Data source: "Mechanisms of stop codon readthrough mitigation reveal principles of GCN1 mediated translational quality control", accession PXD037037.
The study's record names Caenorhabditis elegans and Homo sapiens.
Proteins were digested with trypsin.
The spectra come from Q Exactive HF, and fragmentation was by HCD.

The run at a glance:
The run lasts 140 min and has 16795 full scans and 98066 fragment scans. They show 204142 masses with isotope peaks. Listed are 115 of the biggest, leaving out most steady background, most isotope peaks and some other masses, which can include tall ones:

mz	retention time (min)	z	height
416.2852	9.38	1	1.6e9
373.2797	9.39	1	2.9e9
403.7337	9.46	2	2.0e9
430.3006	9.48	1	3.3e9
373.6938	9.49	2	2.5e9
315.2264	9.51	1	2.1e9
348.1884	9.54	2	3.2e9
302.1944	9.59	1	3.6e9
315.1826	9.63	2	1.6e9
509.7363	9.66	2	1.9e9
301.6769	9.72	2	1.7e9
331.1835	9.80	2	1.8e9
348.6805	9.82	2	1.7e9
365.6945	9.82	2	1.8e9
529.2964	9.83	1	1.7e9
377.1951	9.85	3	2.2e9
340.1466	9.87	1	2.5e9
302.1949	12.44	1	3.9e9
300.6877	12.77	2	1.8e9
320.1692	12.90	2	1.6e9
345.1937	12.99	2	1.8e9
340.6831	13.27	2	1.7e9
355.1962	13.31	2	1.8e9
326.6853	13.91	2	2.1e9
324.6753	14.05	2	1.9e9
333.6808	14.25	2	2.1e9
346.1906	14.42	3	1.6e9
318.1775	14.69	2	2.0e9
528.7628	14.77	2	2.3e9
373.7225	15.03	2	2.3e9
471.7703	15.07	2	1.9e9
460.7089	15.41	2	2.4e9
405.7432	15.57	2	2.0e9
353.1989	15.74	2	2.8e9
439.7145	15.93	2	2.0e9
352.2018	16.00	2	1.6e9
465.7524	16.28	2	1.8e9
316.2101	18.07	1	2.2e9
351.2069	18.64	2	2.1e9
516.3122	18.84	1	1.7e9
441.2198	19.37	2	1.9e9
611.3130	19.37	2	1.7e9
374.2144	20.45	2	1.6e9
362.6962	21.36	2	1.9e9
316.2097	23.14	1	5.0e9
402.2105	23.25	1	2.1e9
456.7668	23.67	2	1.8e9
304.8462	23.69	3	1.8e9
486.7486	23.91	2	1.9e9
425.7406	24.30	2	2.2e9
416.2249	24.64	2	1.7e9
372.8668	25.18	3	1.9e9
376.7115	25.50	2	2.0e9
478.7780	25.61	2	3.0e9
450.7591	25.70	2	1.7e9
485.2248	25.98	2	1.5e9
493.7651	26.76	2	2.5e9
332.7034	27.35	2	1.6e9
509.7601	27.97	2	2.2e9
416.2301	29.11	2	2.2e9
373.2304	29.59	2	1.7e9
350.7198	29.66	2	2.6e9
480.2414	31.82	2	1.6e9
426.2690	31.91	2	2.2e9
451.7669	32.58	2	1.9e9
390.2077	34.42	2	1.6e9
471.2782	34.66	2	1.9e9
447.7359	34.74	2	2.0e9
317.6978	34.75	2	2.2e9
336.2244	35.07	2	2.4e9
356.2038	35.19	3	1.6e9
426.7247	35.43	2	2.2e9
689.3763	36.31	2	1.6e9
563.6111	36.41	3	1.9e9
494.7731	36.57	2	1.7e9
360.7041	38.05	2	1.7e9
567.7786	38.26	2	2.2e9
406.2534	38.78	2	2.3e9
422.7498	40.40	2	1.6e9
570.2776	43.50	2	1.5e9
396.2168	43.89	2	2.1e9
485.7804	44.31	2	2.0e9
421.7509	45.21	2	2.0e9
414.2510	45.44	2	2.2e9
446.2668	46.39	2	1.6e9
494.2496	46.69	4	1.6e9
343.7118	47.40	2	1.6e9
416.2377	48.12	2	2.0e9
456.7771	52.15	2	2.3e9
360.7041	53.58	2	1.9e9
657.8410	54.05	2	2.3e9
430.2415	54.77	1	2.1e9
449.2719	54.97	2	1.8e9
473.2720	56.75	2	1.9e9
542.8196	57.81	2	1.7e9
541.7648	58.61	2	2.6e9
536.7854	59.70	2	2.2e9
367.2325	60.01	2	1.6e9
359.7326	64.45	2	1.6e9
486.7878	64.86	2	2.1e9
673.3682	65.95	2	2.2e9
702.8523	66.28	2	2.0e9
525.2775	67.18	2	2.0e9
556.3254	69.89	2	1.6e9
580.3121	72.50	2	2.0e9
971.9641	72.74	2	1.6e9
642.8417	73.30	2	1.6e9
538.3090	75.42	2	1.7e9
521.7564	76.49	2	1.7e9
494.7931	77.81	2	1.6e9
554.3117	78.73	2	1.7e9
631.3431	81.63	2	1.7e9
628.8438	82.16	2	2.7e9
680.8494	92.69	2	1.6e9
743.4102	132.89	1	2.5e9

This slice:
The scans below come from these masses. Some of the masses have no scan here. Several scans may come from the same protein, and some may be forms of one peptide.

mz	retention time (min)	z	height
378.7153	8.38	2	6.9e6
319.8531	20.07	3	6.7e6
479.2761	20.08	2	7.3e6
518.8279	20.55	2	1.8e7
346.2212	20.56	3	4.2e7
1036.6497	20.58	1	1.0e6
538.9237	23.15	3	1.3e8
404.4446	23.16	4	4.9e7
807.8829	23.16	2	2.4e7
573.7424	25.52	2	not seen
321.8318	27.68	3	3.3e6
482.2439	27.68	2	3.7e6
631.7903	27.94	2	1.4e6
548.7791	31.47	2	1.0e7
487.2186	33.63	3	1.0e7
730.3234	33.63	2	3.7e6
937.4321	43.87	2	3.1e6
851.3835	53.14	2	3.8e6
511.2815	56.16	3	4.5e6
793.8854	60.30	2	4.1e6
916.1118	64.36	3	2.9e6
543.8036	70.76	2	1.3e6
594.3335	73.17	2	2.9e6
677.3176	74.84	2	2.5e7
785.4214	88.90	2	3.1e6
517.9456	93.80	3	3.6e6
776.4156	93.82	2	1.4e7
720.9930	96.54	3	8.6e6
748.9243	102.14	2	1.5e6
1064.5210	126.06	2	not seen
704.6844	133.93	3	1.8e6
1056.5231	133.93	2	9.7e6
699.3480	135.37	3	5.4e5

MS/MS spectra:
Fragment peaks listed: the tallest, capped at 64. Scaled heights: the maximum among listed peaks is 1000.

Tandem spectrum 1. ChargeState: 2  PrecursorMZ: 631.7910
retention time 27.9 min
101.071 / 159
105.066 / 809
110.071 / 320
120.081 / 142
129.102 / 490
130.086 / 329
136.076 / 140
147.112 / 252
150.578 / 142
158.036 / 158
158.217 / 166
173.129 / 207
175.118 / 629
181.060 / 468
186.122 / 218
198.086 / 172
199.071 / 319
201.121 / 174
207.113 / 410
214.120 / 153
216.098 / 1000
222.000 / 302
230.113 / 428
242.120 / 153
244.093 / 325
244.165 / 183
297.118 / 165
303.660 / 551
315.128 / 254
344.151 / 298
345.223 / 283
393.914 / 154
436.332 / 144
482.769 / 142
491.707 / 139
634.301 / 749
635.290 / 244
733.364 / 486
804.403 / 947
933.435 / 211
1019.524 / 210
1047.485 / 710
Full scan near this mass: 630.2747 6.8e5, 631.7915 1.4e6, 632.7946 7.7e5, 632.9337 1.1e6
Peak labels: y1 +R 175.118; y3 +GL 345.223; y5 +C[+57.0215]E 634.301; y6 +V 733.364; y7 +A 804.403; y8 +E 933.435; y9 +N 1047.485; b2 +SQ 216.098; b2-H2O 198.086; b2-NH3 199.071; int NEA-H2O 297.118; int NEA 315.128; Imm-Q 101.071
Candidate: SQNEAVC[+57.0215]EGLR
Assignment confidence: high, 99%
From: Protein regulator of cytokinesis 1 (PRC1, O43663, Homo sapiens)

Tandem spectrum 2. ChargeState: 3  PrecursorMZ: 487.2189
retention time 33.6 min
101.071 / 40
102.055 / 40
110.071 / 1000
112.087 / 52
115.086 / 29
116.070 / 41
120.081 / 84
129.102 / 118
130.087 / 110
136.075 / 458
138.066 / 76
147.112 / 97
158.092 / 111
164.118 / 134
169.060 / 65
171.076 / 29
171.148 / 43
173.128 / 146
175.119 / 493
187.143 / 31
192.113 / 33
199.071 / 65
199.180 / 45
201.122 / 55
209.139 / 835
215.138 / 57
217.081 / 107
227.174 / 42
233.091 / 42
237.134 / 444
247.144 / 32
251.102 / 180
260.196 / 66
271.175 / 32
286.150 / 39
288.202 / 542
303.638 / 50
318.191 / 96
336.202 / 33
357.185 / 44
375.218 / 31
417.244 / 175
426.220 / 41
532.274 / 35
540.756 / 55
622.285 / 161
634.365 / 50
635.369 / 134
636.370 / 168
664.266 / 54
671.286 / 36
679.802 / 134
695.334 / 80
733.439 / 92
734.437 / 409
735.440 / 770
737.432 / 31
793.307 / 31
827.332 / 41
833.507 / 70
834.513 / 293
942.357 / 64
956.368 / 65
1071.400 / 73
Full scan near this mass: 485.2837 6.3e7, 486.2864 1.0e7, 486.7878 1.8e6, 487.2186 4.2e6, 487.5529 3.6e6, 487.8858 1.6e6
Peak labels: y1 +R 175.119; y2 +I 288.202; y3 +E 417.244; y4 +D 532.274; y5 +Y 695.334; y6^2+ +R 426.220; y8^2+ +ND 540.756; y9^2+ +Y 622.285; y10^2+ +N[+0.9840] 679.802; b2 +TN[+0.9840] 217.081; y1-NH3 158.092; y2-NH3 271.175; y10-NH3^2+ 671.286; b2-H2O 199.071; Imm-E 102.055; Imm-R-NH3 112.087; Imm-Y 136.075
Candidate: TN[+0.9840]YNDRYDEIR
Assignment confidence: high, 99%
From: Large ribosomal subunit protein eL8 (RPL7A, P62424, Homo sapiens)

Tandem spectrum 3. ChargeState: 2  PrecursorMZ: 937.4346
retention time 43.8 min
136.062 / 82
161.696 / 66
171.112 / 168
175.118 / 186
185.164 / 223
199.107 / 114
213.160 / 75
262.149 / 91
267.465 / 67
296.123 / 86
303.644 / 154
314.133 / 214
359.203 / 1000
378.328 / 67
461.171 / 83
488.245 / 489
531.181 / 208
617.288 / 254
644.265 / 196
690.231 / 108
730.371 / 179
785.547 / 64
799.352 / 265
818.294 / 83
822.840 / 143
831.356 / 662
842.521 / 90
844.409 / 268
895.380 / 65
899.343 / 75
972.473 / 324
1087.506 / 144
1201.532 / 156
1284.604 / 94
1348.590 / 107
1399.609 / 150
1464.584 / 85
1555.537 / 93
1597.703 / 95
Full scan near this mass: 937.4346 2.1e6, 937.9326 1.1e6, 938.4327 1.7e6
Peak labels: y1 +R 175.118; y2 +S 262.149; y3 +P 359.203; y4 +E 488.245; y5 +E 617.288; y6 +L 730.371; y7 +N 844.409; y8 +Q 972.473; y9 +D 1087.506; y10 +N 1201.532; y14^2+ 831.356; b2 +IV 213.160; y12-CH4SO 1399.609; y14-CH4SO 1597.703; y14-CH4SO^2+ 799.352; y14-NH3^2+ 822.840; a2 185.164; int PT-CO 171.112; int PT 199.107; int PTD-H2O 296.123; int PTD 314.133; int PTDM[+15.9949] 461.171
Candidate: IVPTDM[+15.9949]NDQNLEEPSR
Assignment confidence: high, 99%
From: Alpha-1,2-mannosyltransferase ALG9 (ALG9, Q9H6U8, Homo sapiens)

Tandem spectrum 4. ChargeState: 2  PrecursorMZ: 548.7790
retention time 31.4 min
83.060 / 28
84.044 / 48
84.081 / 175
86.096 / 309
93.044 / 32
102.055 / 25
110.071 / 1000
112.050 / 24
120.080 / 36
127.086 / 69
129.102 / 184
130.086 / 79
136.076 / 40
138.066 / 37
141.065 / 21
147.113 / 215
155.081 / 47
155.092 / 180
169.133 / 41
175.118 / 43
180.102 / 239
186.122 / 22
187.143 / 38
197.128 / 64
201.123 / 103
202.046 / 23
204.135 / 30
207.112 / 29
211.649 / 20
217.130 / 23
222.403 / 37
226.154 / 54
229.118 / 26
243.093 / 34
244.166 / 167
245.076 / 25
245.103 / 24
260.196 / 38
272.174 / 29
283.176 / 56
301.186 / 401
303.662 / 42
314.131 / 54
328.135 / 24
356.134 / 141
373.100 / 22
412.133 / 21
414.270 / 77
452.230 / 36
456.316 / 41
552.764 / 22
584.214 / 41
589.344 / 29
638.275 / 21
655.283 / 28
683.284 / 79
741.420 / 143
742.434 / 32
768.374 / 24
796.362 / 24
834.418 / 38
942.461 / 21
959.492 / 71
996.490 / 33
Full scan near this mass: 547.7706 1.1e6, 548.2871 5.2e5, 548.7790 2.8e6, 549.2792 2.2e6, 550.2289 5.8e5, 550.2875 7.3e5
Peak labels: y1 +K 147.113; y2 +P 244.166; y3 +G 301.186; y4 +L 414.270; y8 741.420; y9 +W[+31.9898] 959.492; b2 +HW[+31.9898] 356.134; b5 +GGN 584.214; b6 +V 683.284; b7 +L 796.362; y1-H2O 129.102; y1-NH3 130.086; y2-H2O 226.154; y3-H2O 283.176; y9-NH3 942.461; a2 328.135; a7 768.374; int GP-CO 127.086; int GP 155.081; Imm-K-NH3 84.081; Imm-L/I 86.096; Imm-H 110.071
Candidate: HW[+31.9898]GGNVLGPK
Assignment confidence: fairly high, 90%
From: Large ribosomal subunit protein eL8 (RPL7A, P62424, Homo sapiens)

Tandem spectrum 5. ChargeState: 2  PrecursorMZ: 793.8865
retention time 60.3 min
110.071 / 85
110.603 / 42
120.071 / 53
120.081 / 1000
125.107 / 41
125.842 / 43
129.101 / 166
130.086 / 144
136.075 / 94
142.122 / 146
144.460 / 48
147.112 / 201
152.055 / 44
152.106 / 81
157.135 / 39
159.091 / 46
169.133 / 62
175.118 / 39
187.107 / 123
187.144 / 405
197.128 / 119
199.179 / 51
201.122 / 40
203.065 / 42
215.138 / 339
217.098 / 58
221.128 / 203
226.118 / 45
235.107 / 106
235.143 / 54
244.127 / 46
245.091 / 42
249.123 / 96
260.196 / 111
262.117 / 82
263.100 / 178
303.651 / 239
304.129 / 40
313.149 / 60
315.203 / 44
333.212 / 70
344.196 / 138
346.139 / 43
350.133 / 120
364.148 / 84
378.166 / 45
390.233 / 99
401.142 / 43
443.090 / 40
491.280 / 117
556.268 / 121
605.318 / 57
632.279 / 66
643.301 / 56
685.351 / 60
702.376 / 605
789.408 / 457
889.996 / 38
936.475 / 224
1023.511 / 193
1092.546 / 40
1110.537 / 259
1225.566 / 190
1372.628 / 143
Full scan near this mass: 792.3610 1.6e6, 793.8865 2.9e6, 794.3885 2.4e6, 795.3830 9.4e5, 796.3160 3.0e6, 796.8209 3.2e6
Peak labels: y1 +K 147.112; y2 +K[+58.0055] 333.212; y3 +G 390.233; y4 +T 491.280; y5 +N 605.318; y6 +P 702.376; y7 +S 789.408; y8 +F 936.475; y9 +S 1023.511; y10 +S 1110.537; y11 +D 1225.566; y12 +F 1372.628; b2 +LT 215.138; y1-H2O 129.101; y1-NH3 130.086; y2-H2O 315.203; y6-NH3 685.351; b2-H2O 197.128; b3-H2O 344.196; a2 187.144; int DS 203.065; int SF-H2O 217.098; int TF-CO 221.128; int SF 235.107; int GK[+58.0055] 244.127; int TF 249.123; int FD 263.100; int PNT 313.149; int TFD-H2O 346.139; int FDS 350.133; int TFD 364.148; int PNTGK[+58.0055] 556.268; Imm-F 120.081
Candidate: LTFDSSFSPNTGK[+58.0055]K
Assignment confidence: medium, 75%
Runners-up: something else - very low, 25%
From: Non-selective voltage-gated ion channel VDAC1 (VDAC1, P21796, Homo sapiens), if the peptide is right

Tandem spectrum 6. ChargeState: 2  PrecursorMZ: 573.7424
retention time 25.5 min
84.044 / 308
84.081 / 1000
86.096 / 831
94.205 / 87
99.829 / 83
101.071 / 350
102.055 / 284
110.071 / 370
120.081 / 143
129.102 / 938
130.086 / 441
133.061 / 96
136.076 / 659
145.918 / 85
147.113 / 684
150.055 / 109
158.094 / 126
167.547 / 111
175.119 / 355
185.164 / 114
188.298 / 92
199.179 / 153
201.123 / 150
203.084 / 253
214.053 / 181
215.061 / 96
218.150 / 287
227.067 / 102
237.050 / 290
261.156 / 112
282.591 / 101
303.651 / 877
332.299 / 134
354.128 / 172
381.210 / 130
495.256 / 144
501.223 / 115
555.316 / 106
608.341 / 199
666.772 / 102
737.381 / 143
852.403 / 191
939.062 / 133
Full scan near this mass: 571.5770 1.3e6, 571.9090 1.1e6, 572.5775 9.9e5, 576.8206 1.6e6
Peak labels: y1 +K 147.113; y2 +A 218.150; y3 +Y 381.210; y4 +N 495.256; y5 +I 608.341; y6 +E 737.381; y7 +D 852.403; y1-H2O 129.102; y1-NH3 130.086; y2-NH3 201.123; Imm-E-H2O 84.044; Imm-K-NH3 84.081; Imm-L/I 86.096; Imm-E 102.055; Imm-Y 136.076
Candidate: M[+15.9949]M[+15.9949]DEINYAK
Assignment confidence: high, 99%
From: Stromal interaction molecule 2 (STIM2, Q9P246, Homo sapiens)

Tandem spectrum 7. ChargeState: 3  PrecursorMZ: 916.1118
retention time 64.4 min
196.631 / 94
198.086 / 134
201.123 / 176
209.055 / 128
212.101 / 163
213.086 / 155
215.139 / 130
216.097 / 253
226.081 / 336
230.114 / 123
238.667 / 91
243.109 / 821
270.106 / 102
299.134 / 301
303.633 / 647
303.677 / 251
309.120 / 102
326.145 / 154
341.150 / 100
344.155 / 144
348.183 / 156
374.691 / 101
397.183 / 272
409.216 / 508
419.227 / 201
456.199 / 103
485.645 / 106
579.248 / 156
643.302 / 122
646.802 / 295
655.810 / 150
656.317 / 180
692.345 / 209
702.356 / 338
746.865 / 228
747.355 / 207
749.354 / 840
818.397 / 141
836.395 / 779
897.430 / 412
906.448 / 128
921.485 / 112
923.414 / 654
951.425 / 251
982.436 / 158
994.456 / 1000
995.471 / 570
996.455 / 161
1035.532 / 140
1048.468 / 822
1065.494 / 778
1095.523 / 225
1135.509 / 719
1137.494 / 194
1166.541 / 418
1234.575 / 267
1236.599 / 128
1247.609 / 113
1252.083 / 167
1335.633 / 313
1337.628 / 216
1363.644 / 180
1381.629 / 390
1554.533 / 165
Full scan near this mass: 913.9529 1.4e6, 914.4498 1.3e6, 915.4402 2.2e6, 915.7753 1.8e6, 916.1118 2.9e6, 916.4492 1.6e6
Peak labels: y3 +AYR 409.216; y6 +PQD 749.354; y7 +S 836.395; y8 +S 923.414; y9 +A 994.456; y10 +A 1065.494; y11 +T 1166.541; y13 +SQ 1381.629; b2 +NQ 243.109; b3 +T 344.155; b6 +ALD 643.302; y10-NH3 1048.468; b2-NH3 226.081; b3-H2O 326.145; b4-H2O 397.183; b12-NH3 1247.609; int SQ-H2O 198.086; int TV 201.123; int QT-H2O 212.101; int SQ 216.097; int QT 230.114
Candidate: NQTALDALHAQTVSQTAASSPQDAYR with an M+2 precursor
Assignment confidence: fairly high, 90%
From: Histone-lysine N-methyltransferase, H3 lysine-79 specific (DOT1L, Q8TEK3, Homo sapiens)

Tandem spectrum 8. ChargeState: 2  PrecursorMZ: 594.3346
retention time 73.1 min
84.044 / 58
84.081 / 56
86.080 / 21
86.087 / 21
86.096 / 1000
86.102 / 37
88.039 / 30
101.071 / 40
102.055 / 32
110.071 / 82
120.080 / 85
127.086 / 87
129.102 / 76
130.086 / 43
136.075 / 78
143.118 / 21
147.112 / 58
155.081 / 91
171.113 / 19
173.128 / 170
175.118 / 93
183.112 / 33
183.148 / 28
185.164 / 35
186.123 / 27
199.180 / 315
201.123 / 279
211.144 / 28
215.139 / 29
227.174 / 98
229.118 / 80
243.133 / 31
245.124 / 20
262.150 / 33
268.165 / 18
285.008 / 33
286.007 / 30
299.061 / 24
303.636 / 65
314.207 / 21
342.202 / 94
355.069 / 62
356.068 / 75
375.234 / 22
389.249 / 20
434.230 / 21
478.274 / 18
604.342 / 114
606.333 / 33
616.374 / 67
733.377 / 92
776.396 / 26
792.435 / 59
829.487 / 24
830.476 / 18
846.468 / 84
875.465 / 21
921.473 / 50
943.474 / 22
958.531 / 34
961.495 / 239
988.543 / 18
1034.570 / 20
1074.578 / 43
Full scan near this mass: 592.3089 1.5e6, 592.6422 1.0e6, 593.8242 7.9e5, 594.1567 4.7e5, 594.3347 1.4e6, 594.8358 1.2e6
Peak labels: y1 +R 175.118; y2 +S 262.150; y3 +L 375.234; y5 +TQ 604.342; y6 +E 733.377; y7 +L 846.468; y8 +D 961.495; y9 +L 1074.578; b2 +IL 227.174; b3 +D 342.202; y2-NH3 245.124; y8-H2O 943.474; a2 199.180; a3 314.207; int LS-CO 173.128; int LS-H2O 183.112; int LS 201.123; int LE-CO 215.139; int LD 229.118; int LE 243.133; Imm-E-H2O 84.044; Imm-L/I 86.096; Imm-D 88.039; Imm-Q 101.071; Imm-E 102.055
Candidate: ILDLETQLSR
Assignment confidence: high, 99%
From: Outer dense fiber protein 2 (ODF2, Q5BJF6, Homo sapiens)

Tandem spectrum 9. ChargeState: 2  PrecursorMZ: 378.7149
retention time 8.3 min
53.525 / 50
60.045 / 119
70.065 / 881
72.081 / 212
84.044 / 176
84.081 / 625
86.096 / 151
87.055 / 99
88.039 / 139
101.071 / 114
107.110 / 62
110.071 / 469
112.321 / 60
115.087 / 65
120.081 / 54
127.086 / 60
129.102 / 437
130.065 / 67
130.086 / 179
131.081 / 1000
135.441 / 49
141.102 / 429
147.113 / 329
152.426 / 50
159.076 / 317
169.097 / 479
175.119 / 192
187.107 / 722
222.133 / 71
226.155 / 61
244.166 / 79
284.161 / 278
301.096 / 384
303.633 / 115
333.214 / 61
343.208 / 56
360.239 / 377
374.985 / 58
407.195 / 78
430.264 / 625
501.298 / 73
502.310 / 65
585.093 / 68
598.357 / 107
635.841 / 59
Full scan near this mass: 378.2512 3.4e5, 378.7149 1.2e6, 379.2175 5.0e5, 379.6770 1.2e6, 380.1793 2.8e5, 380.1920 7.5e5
Peak labels: y1 +K 147.113; y2 +K[+58.0055] 333.214; y3 +P 430.264; y4 +A 501.298; y5 +P 598.357; b2 +SA 159.076; y1-H2O 129.102; y1-NH3 130.086; a1 60.045; a2 131.081; Imm-P 70.065; Imm-K-NH3 84.081
Candidate: SAPAPK[+58.0055]K
Assignment confidence: medium, 75%
Runners-up: something else - very low, 25%
From: Histone H2B type 1-N (H2BC15, Q99877, Homo sapiens) (or a close relative), if the peptide is right

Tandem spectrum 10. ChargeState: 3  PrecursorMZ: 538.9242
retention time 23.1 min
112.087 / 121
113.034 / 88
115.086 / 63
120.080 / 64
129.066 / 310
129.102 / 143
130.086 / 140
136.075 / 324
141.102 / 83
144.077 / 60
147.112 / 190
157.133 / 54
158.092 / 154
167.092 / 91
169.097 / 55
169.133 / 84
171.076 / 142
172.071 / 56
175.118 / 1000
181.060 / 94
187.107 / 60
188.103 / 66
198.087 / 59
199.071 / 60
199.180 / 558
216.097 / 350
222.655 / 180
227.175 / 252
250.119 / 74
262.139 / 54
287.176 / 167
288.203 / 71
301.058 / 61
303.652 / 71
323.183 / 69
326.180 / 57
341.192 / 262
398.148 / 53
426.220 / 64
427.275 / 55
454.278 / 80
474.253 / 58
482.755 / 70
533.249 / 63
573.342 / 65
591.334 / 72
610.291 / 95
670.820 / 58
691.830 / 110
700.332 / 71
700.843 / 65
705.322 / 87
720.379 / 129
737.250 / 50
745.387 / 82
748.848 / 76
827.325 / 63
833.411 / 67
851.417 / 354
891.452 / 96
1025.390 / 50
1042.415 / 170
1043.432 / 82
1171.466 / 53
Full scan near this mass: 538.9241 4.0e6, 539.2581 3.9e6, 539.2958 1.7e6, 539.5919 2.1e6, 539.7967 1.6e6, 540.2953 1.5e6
Peak labels: y1 +R 175.118; y3^2+ +IR 222.655; y4 +E 573.342; y4^2+ 287.176; y6^2+ +YD 426.220; y10^2+ 700.332; b2 +TN 216.097; b8 1042.415; b9 +E 1171.466; y1-NH3 158.092; y3-NH3 427.275; y6-H2O 833.411; y9-NH3^2+ 610.291; y10-NH3^2+ 691.830; y11-NH3^2+ 748.848; b2-H2O 198.087; b2-NH3 199.071; b8-NH3 1025.390; a2 188.103; parent-NH3^3+ 533.249; Imm-R-NH3 112.087; Imm-Y 136.075
Candidate: TNYNDRYDEIRR
Assignment confidence: fairly high, 90%
From: Large ribosomal subunit protein eL8 (RPL7A, P62424, Homo sapiens)

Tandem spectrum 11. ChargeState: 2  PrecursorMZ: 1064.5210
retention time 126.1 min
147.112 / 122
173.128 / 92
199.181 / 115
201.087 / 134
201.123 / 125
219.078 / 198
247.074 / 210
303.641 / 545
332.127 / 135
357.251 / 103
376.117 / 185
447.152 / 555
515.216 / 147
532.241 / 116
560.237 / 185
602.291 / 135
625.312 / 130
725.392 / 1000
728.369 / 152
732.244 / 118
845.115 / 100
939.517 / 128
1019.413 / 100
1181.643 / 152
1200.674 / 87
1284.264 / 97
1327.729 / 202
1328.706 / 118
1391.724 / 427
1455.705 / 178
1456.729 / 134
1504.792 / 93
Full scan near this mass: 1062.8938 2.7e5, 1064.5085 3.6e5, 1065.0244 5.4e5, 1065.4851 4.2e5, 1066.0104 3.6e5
Peak labels: y1 +K 147.112; y5 625.312; y12 1455.705; y12^2+ 728.369; b2 +DM 247.074; b3 +E 376.117; b4 +A 447.152; b5 +L 560.237; y12-CH4SO 1391.724; y13-CH4SO 1504.792; a2 219.078; a5 532.241; int MEA 332.127
Candidate: DMEALLPLM[+15.9949]NM[+15.9949]VIYSIDK
Assignment confidence: fairly high, 90%
From: PAT complex subunit CCDC47 (CCDC47, Q96A33, Homo sapiens)

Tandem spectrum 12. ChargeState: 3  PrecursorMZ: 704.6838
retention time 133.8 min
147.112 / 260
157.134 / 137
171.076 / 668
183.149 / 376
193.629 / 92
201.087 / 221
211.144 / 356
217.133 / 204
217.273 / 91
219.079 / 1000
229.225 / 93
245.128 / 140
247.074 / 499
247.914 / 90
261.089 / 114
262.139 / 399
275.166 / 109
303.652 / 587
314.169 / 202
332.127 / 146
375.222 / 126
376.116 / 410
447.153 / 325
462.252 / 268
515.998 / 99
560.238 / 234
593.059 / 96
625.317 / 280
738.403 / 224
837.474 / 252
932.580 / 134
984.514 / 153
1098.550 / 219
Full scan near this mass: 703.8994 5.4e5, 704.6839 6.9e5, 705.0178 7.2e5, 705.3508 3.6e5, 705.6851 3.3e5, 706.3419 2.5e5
Relative to scan 11, this peptide measures about 16.00 Da lighter. The peaks in common include that scan's b2, b3, b4, b5, y1 and y5.
Peak labels: y1 +K 147.112; y2 +D 262.139; y3 +I 375.222; y4 +S 462.252; y5 +Y 625.317; y6 +I 738.403; y7 +V 837.474; y8 +M[+15.9949] 984.514; y9 +N 1098.550; b2 +DM 247.074; b3 +E 376.116; b4 +A 447.153; b5 +L 560.238; a2 219.079; int LP-CO 183.149; int EA 201.087; int LP 211.144; int ME 261.089; int EAL 314.169; int MEA 332.127
Candidate: DMEALLPLMNM[+15.9949]VIYSIDK
Assignment confidence: high, 98%
From: PAT complex subunit CCDC47 (CCDC47, Q96A33, Homo sapiens)

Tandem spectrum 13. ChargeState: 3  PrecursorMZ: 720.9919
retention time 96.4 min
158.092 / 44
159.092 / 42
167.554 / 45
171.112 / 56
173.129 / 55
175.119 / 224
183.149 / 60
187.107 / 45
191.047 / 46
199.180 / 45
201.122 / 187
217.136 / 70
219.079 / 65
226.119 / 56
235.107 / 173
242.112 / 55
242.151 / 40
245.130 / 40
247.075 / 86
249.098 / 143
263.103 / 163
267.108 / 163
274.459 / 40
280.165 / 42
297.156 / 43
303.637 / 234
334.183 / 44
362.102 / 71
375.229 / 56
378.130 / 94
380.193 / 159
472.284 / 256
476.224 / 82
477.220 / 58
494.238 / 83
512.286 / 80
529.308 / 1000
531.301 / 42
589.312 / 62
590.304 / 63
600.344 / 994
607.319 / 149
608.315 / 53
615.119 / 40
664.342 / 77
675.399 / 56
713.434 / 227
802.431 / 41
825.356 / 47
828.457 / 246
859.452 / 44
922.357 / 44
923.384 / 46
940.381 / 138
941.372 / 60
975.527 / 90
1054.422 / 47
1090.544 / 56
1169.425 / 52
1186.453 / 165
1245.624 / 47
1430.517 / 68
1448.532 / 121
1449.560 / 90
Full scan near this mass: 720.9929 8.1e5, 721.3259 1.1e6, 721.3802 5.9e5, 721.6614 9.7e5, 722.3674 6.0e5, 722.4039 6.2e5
Peak labels: -
Candidate: unidentified

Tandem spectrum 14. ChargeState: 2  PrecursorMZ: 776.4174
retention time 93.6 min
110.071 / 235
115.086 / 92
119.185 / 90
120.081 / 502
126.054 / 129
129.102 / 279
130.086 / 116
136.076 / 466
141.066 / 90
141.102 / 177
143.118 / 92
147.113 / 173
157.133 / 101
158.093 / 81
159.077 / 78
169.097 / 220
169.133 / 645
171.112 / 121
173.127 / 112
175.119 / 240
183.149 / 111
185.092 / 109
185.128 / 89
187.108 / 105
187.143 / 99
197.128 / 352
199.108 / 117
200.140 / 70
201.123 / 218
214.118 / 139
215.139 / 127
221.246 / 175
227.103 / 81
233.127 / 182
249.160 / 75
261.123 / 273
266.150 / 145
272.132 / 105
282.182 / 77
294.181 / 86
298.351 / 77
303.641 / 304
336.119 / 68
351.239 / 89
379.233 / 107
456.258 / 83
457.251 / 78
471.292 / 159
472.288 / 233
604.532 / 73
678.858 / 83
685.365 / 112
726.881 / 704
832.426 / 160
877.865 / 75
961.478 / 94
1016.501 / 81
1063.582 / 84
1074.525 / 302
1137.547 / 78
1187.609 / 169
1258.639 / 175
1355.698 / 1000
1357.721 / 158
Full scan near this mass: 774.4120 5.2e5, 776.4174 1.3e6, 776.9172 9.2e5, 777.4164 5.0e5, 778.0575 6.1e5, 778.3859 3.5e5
Peak labels: y1 +R 175.119; y2 +D[-18.0106] 272.132; y4 +AL 456.258; y6 +TQ 685.365; y7 +F 832.426; y9 +NQ 1074.525; y10 +I 1187.609; y11 +A 1258.639; y12 +P 1355.698; y13^2+ +P 726.881; b2 +VP 197.128; b3 +P 294.181; y1-NH3 158.093; a2 169.133; int PA-CO 141.102; int AI-CO 157.133; int PA 169.097; int AI 185.128; int PPA 266.150; int PAI 282.182; int PPAI 379.233; Imm-F 120.081
Candidate: VPPAINQFTQALD[-18.0106]R
Assignment confidence: fairly high, 90%
From: Large ribosomal subunit protein eL8 (RPL7A, P62424, Homo sapiens)

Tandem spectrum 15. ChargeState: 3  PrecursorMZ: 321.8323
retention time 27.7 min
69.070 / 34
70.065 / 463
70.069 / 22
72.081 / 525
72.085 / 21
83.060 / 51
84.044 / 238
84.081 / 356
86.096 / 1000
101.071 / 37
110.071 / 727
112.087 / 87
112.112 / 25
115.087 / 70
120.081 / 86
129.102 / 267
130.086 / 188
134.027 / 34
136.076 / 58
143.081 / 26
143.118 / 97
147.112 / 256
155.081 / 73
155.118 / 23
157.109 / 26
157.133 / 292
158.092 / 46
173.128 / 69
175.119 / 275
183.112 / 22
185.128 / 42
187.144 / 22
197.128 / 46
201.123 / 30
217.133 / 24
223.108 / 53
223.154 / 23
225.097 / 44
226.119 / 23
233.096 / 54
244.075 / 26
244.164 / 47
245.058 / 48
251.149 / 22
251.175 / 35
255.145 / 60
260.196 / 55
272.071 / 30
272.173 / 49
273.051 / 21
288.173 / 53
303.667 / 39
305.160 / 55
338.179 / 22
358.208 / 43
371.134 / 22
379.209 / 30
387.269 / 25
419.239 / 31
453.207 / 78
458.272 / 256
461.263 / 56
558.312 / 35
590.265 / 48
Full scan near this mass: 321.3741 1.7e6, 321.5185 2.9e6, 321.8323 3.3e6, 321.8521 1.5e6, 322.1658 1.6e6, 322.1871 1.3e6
Peak labels: y1 +K 147.112; y2 +I 260.196; y3^2+ +L 187.144; y5^2+ +DS 288.173; y1-H2O 129.102; y1-NH3 130.086; y5-NH3 558.312; b3-H2O 371.134; a2 201.123; Imm-K-NH3 84.081; Imm-L/I 86.096
Candidate: IDC[+57.0215]DSLIK
Assignment confidence: fairly high, 95%
From: Phosphorylase b kinase regulatory subunit (CELE_Y67D8A.2, H2L0I6, Caenorhabditis elegans)

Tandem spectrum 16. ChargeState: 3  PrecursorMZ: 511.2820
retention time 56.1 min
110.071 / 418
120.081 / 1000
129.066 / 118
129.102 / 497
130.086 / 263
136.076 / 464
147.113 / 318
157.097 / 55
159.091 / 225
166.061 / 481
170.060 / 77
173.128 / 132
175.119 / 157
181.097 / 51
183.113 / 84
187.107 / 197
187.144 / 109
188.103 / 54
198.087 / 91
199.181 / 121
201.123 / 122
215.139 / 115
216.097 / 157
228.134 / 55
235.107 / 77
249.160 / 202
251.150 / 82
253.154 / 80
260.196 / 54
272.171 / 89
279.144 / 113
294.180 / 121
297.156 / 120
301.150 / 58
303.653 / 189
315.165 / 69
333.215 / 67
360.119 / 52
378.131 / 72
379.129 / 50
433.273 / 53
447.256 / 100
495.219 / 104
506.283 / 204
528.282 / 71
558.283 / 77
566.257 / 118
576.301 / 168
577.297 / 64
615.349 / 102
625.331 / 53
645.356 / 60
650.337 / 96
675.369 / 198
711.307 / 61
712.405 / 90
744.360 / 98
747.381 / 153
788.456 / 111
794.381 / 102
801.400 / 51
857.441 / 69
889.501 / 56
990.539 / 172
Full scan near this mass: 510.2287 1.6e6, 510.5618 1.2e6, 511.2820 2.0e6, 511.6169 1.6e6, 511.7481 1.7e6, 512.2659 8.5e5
Peak labels: y1 +K 147.113; y2 +K[+58.0055] 333.215; y3 +N 447.256; y4 +E 576.301; y5 +V 675.369; y6 +L 788.456; y7 +T 889.501; y8 +T 990.539; b2 +AG 129.066; b3 +V 228.134; y1-H2O 129.102; y1-NH3 130.086; y4-H2O 558.283; b7-H2O 625.331
Candidate: AGVNTVTTLVENK[+58.0055]K
Assignment confidence: medium, 75%
Runners-up: something else - very low, 25%
From: Large ribosomal subunit protein eL8 (RPL7A, P62424, Homo sapiens), if the peptide is right

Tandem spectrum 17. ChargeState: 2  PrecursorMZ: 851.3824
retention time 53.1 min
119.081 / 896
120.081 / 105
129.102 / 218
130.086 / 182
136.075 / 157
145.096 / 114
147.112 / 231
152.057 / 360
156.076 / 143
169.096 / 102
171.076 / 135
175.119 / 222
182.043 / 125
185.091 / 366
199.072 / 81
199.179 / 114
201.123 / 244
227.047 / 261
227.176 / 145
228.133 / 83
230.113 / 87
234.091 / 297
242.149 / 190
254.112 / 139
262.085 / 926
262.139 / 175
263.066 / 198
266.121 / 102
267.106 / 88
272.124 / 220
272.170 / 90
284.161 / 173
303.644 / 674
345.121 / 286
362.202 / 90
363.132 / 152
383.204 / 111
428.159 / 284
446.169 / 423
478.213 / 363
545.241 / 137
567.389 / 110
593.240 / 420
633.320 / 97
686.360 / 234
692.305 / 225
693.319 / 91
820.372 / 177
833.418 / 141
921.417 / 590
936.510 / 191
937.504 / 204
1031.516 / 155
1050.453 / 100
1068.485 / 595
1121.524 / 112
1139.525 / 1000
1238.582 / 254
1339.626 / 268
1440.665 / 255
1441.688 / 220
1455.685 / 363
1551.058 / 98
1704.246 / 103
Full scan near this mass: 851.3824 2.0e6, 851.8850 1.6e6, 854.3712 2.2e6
Peak labels: y1 +K 147.112; y2 +D 262.139; y4 +SE 478.213; y5 +N[+0.9840] 593.240; y6 +V 692.305; y7 +Q 820.372; y8 +T 921.417; y9 +F 1068.485; y10 +A 1139.525; y11 +V 1238.582; y12 +T 1339.626; y13 +T 1440.665; b2 +TC[+57.0215] 262.085; b3 +T 363.132; y1-H2O 129.102; y1-NH3 130.086; y9-H2O 1050.453; y10-H2O 1121.524; b3-H2O 345.121; b4-H2O 446.169; b5-H2O 545.241; a2 234.091; int TV 201.123; int QV 228.133; int TQ 230.113; Imm-F 120.081
Candidate: TC[+57.0215]TTVAFTQVN[+0.9840]SEDK
Assignment confidence: high, 99%
From: Large ribosomal subunit protein eL8 (RPL7A, P62424, Homo sapiens)

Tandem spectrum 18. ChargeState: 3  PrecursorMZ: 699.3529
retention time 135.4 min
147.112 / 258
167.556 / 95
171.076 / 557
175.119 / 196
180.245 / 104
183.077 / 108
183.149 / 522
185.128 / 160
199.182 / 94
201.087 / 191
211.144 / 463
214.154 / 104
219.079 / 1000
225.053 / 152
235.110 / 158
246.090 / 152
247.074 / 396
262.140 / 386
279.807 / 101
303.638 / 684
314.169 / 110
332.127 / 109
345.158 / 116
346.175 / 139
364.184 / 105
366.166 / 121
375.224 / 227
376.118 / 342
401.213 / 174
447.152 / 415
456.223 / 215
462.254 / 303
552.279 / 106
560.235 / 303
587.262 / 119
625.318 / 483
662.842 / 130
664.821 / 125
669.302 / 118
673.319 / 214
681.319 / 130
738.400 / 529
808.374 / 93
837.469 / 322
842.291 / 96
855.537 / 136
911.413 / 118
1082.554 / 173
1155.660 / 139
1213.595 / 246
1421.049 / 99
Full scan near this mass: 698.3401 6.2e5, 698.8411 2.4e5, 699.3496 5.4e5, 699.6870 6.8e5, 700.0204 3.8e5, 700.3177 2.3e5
Compared with scan 12, the neutral mass is about 15.99 Da lighter. Shared peaks include that scan's b5, y1, y2, y3, y4, y5, y6 and y7. Moved by the same mass: scan 12's y9 to 1082.554.
Peak labels: y1 +K 147.112; y2 +D 262.140; y3 +I 375.224; y4 +S 462.254; y5 +Y 625.318; y6 +I 738.400; y7 +V 837.469; y9 +NM 1082.554; y10 +M 1213.595; b2 +DM 247.074; b3 +E 376.118; b4 +A 447.152; b5 +L 560.235; b6 +L 673.319; a2 219.079; int EA-H2O 183.077; int LP-CO 183.149; int AL 185.128; int EA 201.087; int LP 211.144; int MN 246.090; int EAL 314.169; int MEA 332.127; int NMV 345.158; int IYS-H2O 346.175; int IYS 364.184; int PLMN 456.223; int PLMNM 587.262
Candidate: DMEALLPLMNMVIYSIDK
Assignment confidence: high, 99%
From: PAT complex subunit CCDC47 (CCDC47, Q96A33, Homo sapiens)

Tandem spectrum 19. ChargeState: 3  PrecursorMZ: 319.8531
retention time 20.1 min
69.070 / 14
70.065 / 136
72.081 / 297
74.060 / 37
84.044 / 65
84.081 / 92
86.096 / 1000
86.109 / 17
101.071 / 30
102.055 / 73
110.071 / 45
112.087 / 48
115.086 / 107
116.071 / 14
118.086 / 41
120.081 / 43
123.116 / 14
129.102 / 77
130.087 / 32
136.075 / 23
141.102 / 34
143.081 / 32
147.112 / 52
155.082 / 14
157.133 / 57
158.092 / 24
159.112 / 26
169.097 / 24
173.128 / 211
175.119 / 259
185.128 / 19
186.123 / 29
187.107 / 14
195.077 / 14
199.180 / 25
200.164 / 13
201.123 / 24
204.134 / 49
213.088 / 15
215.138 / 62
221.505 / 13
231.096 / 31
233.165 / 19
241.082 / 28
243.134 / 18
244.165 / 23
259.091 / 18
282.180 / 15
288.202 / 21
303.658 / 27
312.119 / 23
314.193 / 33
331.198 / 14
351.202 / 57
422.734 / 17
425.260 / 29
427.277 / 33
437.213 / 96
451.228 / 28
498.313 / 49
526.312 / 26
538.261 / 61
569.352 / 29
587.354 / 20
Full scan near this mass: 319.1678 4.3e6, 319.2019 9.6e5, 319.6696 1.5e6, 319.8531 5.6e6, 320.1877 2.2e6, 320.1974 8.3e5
Peak labels: y1 +R 175.119; y7^2+ 422.734; b2 +LE 243.134; y1-NH3 158.092; y2-NH3 314.193; y3-NH3 427.277; y4-NH3 498.313; y5-NH3 569.352; a2 215.138; Imm-E-H2O 84.044; Imm-L/I 86.096; Imm-E 102.055; Imm-R-NH3 112.087
Candidate: LEEAALRR
Assignment confidence: fairly high, 85%
Runners-up: something else - very low, 15%
From: PAT complex subunit CCDC47 (CCDC47, Q96A33, Homo sapiens)

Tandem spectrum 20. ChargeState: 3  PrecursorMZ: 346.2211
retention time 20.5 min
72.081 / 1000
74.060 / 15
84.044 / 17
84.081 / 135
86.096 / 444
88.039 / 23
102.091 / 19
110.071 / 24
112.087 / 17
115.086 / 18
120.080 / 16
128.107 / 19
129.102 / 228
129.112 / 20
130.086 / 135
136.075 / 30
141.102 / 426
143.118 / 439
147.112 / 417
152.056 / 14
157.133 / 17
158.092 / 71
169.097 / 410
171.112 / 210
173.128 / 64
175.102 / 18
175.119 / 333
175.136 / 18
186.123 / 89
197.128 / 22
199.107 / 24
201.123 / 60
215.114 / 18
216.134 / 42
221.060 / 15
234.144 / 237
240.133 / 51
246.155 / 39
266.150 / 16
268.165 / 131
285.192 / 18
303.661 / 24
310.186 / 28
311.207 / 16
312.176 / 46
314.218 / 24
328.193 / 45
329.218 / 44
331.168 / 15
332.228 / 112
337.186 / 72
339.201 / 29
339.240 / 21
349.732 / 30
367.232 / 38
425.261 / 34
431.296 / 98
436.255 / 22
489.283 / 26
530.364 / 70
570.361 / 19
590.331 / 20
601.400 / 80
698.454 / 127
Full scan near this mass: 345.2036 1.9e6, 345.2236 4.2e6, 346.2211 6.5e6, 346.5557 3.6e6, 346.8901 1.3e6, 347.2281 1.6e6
Peak labels: y1 +K 147.112; y1^2+ 74.060; y2 +K[+57.0215] 332.228; y3 +V 431.296; y4 +V 530.364; y5 +A 601.400; y6 +P 698.454; y6^2+ 349.732; b2 +VA 171.112; b3 +P 268.165; b4 +A 339.201; b5 +P 436.255; y1-H2O 129.102; y1-NH3 130.086; y2-H2O 314.218; y8-NH3^2+ 425.261; b6-H2O 489.283; a2 143.118; a4 311.207; int AP-CO 141.102; int AP 169.097; int APA 240.133; int PAP 266.150; int VK[+57.0215] 285.192; int APAP 337.186; int PAVV 367.232; Imm-V 72.081; Imm-K-NH3 84.081
Candidate: VAPAPAVVK[+57.0215]K
Assignment confidence: fairly high, 90%
From: Large ribosomal subunit protein eL8 (RPL7A, P62424, Homo sapiens)

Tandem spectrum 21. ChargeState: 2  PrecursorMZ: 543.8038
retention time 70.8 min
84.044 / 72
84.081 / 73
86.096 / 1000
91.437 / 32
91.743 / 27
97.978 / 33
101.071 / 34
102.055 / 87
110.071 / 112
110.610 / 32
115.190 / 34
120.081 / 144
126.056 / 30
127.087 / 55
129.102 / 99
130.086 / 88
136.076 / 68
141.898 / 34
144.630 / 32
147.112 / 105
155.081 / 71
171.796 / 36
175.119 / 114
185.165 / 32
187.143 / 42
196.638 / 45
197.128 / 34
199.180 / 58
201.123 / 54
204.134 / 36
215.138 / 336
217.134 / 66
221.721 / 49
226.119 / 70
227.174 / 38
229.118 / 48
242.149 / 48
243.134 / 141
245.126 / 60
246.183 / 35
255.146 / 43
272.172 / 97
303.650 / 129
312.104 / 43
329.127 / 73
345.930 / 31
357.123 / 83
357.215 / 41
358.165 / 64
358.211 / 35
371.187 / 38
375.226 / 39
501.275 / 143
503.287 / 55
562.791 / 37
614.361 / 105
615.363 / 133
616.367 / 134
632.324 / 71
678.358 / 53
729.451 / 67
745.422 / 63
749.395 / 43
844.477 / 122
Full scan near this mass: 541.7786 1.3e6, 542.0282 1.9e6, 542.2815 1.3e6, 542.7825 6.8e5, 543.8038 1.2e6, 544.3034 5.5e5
Peak labels: y1 +K 147.112; y2 +V 246.183; y3 +E 375.226; y4 +Q 503.287; y5 +L 616.367; y6 +I 729.451; y7 +D 844.477; b2 +LE 243.134; b3 +D 358.165; y1-H2O 129.102; y1-NH3 130.086; y3-H2O 357.215; a2 215.138; int IL-CO 199.180; int DI-CO 201.123; int IL 227.174; int DI 229.118; int LQ 242.149; Imm-E-H2O 84.044; Imm-K-NH3 84.081; Imm-L/I 86.096; Imm-Q 101.071; Imm-E 102.055
Candidate: LEDILQEVK
Assignment confidence: high, 99%
From: Isoform 3 of Kinesin-like protein KIF1B (KIF1B, O60333-3, Homo sapiens)

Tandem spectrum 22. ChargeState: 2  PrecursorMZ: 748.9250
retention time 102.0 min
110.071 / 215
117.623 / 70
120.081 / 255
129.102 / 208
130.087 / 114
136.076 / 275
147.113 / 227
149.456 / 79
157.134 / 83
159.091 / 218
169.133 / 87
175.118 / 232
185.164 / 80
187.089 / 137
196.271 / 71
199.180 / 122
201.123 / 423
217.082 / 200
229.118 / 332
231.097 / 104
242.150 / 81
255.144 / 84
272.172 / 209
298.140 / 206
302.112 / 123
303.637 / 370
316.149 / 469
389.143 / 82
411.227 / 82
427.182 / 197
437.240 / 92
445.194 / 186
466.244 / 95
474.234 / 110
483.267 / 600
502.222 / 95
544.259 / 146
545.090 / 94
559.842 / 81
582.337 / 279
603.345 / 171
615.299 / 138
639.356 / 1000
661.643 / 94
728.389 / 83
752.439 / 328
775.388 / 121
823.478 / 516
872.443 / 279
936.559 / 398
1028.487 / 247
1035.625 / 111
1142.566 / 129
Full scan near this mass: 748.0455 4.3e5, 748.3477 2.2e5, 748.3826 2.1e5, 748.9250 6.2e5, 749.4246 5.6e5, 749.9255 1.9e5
Peak labels: y1 +K 147.113; y6 639.356; y7 +L 752.439; y8 +A 823.478; y9 +I 936.559; b2 +LS 201.123; b3 +D 316.149; y1-H2O 129.102; y1-NH3 130.087; b3-H2O 298.140; Imm-Y 136.076
Candidate: LSDSRIALKSGYGK with an M+2 precursor
Assignment confidence: fairly high, 90%
From: Protein FRG1 (FRG1, Q14331, Homo sapiens)

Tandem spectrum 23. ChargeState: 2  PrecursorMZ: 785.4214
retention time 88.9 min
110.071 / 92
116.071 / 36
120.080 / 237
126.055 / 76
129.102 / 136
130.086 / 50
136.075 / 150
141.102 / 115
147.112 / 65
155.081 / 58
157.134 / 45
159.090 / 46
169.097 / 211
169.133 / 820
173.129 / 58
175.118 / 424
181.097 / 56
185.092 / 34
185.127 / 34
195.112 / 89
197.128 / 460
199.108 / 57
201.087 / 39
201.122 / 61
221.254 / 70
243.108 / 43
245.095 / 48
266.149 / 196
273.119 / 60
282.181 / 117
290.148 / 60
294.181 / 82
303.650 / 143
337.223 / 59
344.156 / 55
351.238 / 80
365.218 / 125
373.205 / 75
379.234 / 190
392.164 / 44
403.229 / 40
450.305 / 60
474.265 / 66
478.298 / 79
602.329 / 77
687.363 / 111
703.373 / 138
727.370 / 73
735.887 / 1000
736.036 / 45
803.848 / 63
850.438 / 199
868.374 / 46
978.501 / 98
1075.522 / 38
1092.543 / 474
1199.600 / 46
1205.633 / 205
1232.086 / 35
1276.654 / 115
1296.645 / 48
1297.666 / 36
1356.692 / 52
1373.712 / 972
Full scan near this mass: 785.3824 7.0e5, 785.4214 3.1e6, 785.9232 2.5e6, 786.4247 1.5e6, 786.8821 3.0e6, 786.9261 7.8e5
Against scan 14, this peptide measures about 18.01 Da heavier. The peaks in common include that scan's b2, b3 and y1. Shifted by that mass: that scan's y2 to 290.148, y4 to 474.265, y6 to 703.373, y7 to 850.438, y9 to 1092.543.
Peak labels: y1 +R 175.118; y2 +D 290.148; y3 +L 403.229; y4 +A 474.265; y5 +Q 602.329; y6 +T 703.373; y7 +F 850.438; y8 +Q 978.501; y9 +N 1092.543; y10 +I 1205.633; y11 +A 1276.654; y12 +P 1373.712; y12^2+ 687.363; y13^2+ +P 735.887; b2 +VP 197.128; b3 +P 294.181; b4 +A 365.218; b5 +I 478.298; y2-NH3 273.119; y9-NH3 1075.522; y12-NH3 1356.692; y13-NH3^2+ 727.370; a2 169.133; a4 337.223; a5 450.305; int PA-CO 141.102; int AI-CO 157.134; int PA 169.097; int AI 185.127; int PP 195.112; int NQ 243.108; int PPA 266.149; int PAI 282.181; int PPAI 379.234; Imm-F 120.080
Candidate: VPPAINQFTQALDR
Assignment confidence: high, 99%
From: Large ribosomal subunit protein eL8 (RPL7A, P62424, Homo sapiens)

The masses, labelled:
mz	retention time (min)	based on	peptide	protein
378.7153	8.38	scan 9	SAPAPK[+58.0055]K (uncertain)	H2BC15 (or a close relative), if the peptide is right
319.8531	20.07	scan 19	LEEAALRR	CCDC47
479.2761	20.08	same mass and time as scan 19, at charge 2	LEEAALRR	CCDC47
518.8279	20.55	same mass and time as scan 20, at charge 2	VAPAPAVVK[+57.0215]K	RPL7A
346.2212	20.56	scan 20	VAPAPAVVK[+57.0215]K	RPL7A
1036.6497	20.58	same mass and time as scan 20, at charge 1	VAPAPAVVK[+57.0215]K	RPL7A
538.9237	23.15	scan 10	TNYNDRYDEIRR	RPL7A
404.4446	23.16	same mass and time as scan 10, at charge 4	TNYNDRYDEIRR	RPL7A
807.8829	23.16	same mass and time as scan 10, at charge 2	TNYNDRYDEIRR	RPL7A
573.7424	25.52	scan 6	M[+15.9949]M[+15.9949]DEINYAK	STIM2
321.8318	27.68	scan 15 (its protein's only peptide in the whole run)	IDC[+57.0215]DSLIK	Phosphorylase b kinase regulatory subunit (H2L0I6) (rests on one peptide)
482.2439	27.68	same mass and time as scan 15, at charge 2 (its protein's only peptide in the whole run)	IDC[+57.0215]DSLIK	Phosphorylase b kinase regulatory subunit (H2L0I6) (rests on one peptide)
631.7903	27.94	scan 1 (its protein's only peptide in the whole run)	SQNEAVC[+57.0215]EGLR	PRC1 (rests on one peptide)
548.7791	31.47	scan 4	HW[+31.9898]GGNVLGPK	RPL7A
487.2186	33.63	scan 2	TN[+0.9840]YNDRYDEIR	RPL7A
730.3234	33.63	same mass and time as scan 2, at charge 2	TN[+0.9840]YNDRYDEIR	RPL7A
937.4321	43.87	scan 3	IVPTDM[+15.9949]NDQNLEEPSR	ALG9
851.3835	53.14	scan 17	TC[+57.0215]TTVAFTQVN[+0.9840]SEDK	RPL7A
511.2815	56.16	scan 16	AGVNTVTTLVENK[+58.0055]K (uncertain)	RPL7A, if the peptide is right
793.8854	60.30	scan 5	LTFDSSFSPNTGK[+58.0055]K (uncertain)	VDAC1, if the peptide is right
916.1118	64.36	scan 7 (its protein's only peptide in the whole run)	NQTALDALHAQTVSQTAASSPQDAYR with an M+2 precursor	DOT1L (rests on one peptide)
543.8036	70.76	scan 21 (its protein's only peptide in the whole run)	LEDILQEVK	KIF1B (rests on one peptide)
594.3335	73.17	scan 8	ILDLETQLSR	ODF2
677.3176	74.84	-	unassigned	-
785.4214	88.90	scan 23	VPPAINQFTQALDR	RPL7A
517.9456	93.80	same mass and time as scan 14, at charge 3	VPPAINQFTQALD[-18.0106]R	RPL7A
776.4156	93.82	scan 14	VPPAINQFTQALD[-18.0106]R	RPL7A
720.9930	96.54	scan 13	unassigned	-
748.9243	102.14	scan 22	LSDSRIALKSGYGK with an M+2 precursor	FRG1
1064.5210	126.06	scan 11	DMEALLPLM[+15.9949]NM[+15.9949]VIYSIDK	CCDC47
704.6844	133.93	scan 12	DMEALLPLMNM[+15.9949]VIYSIDK	CCDC47
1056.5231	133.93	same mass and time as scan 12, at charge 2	DMEALLPLMNM[+15.9949]VIYSIDK	CCDC47
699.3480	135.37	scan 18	DMEALLPLMNMVIYSIDK	CCDC47

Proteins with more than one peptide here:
- Scans 2, 4, 10, 14, 17, 20 and 23: 6 peptides of Large ribosomal subunit protein eL8 (RPL7A, P62424, Homo sapiens). These scans cover residues 12-21, 76-89, 198-212 and 224-245 of its 266 residues. Scan 16 may belong here too.
- Scans 11, 12, 18 and 19: 2 peptides of PAT complex subunit CCDC47 (CCDC47, Q96A33, Homo sapiens). These scans cover residues 375-392 and 456-463 of its 483 residues.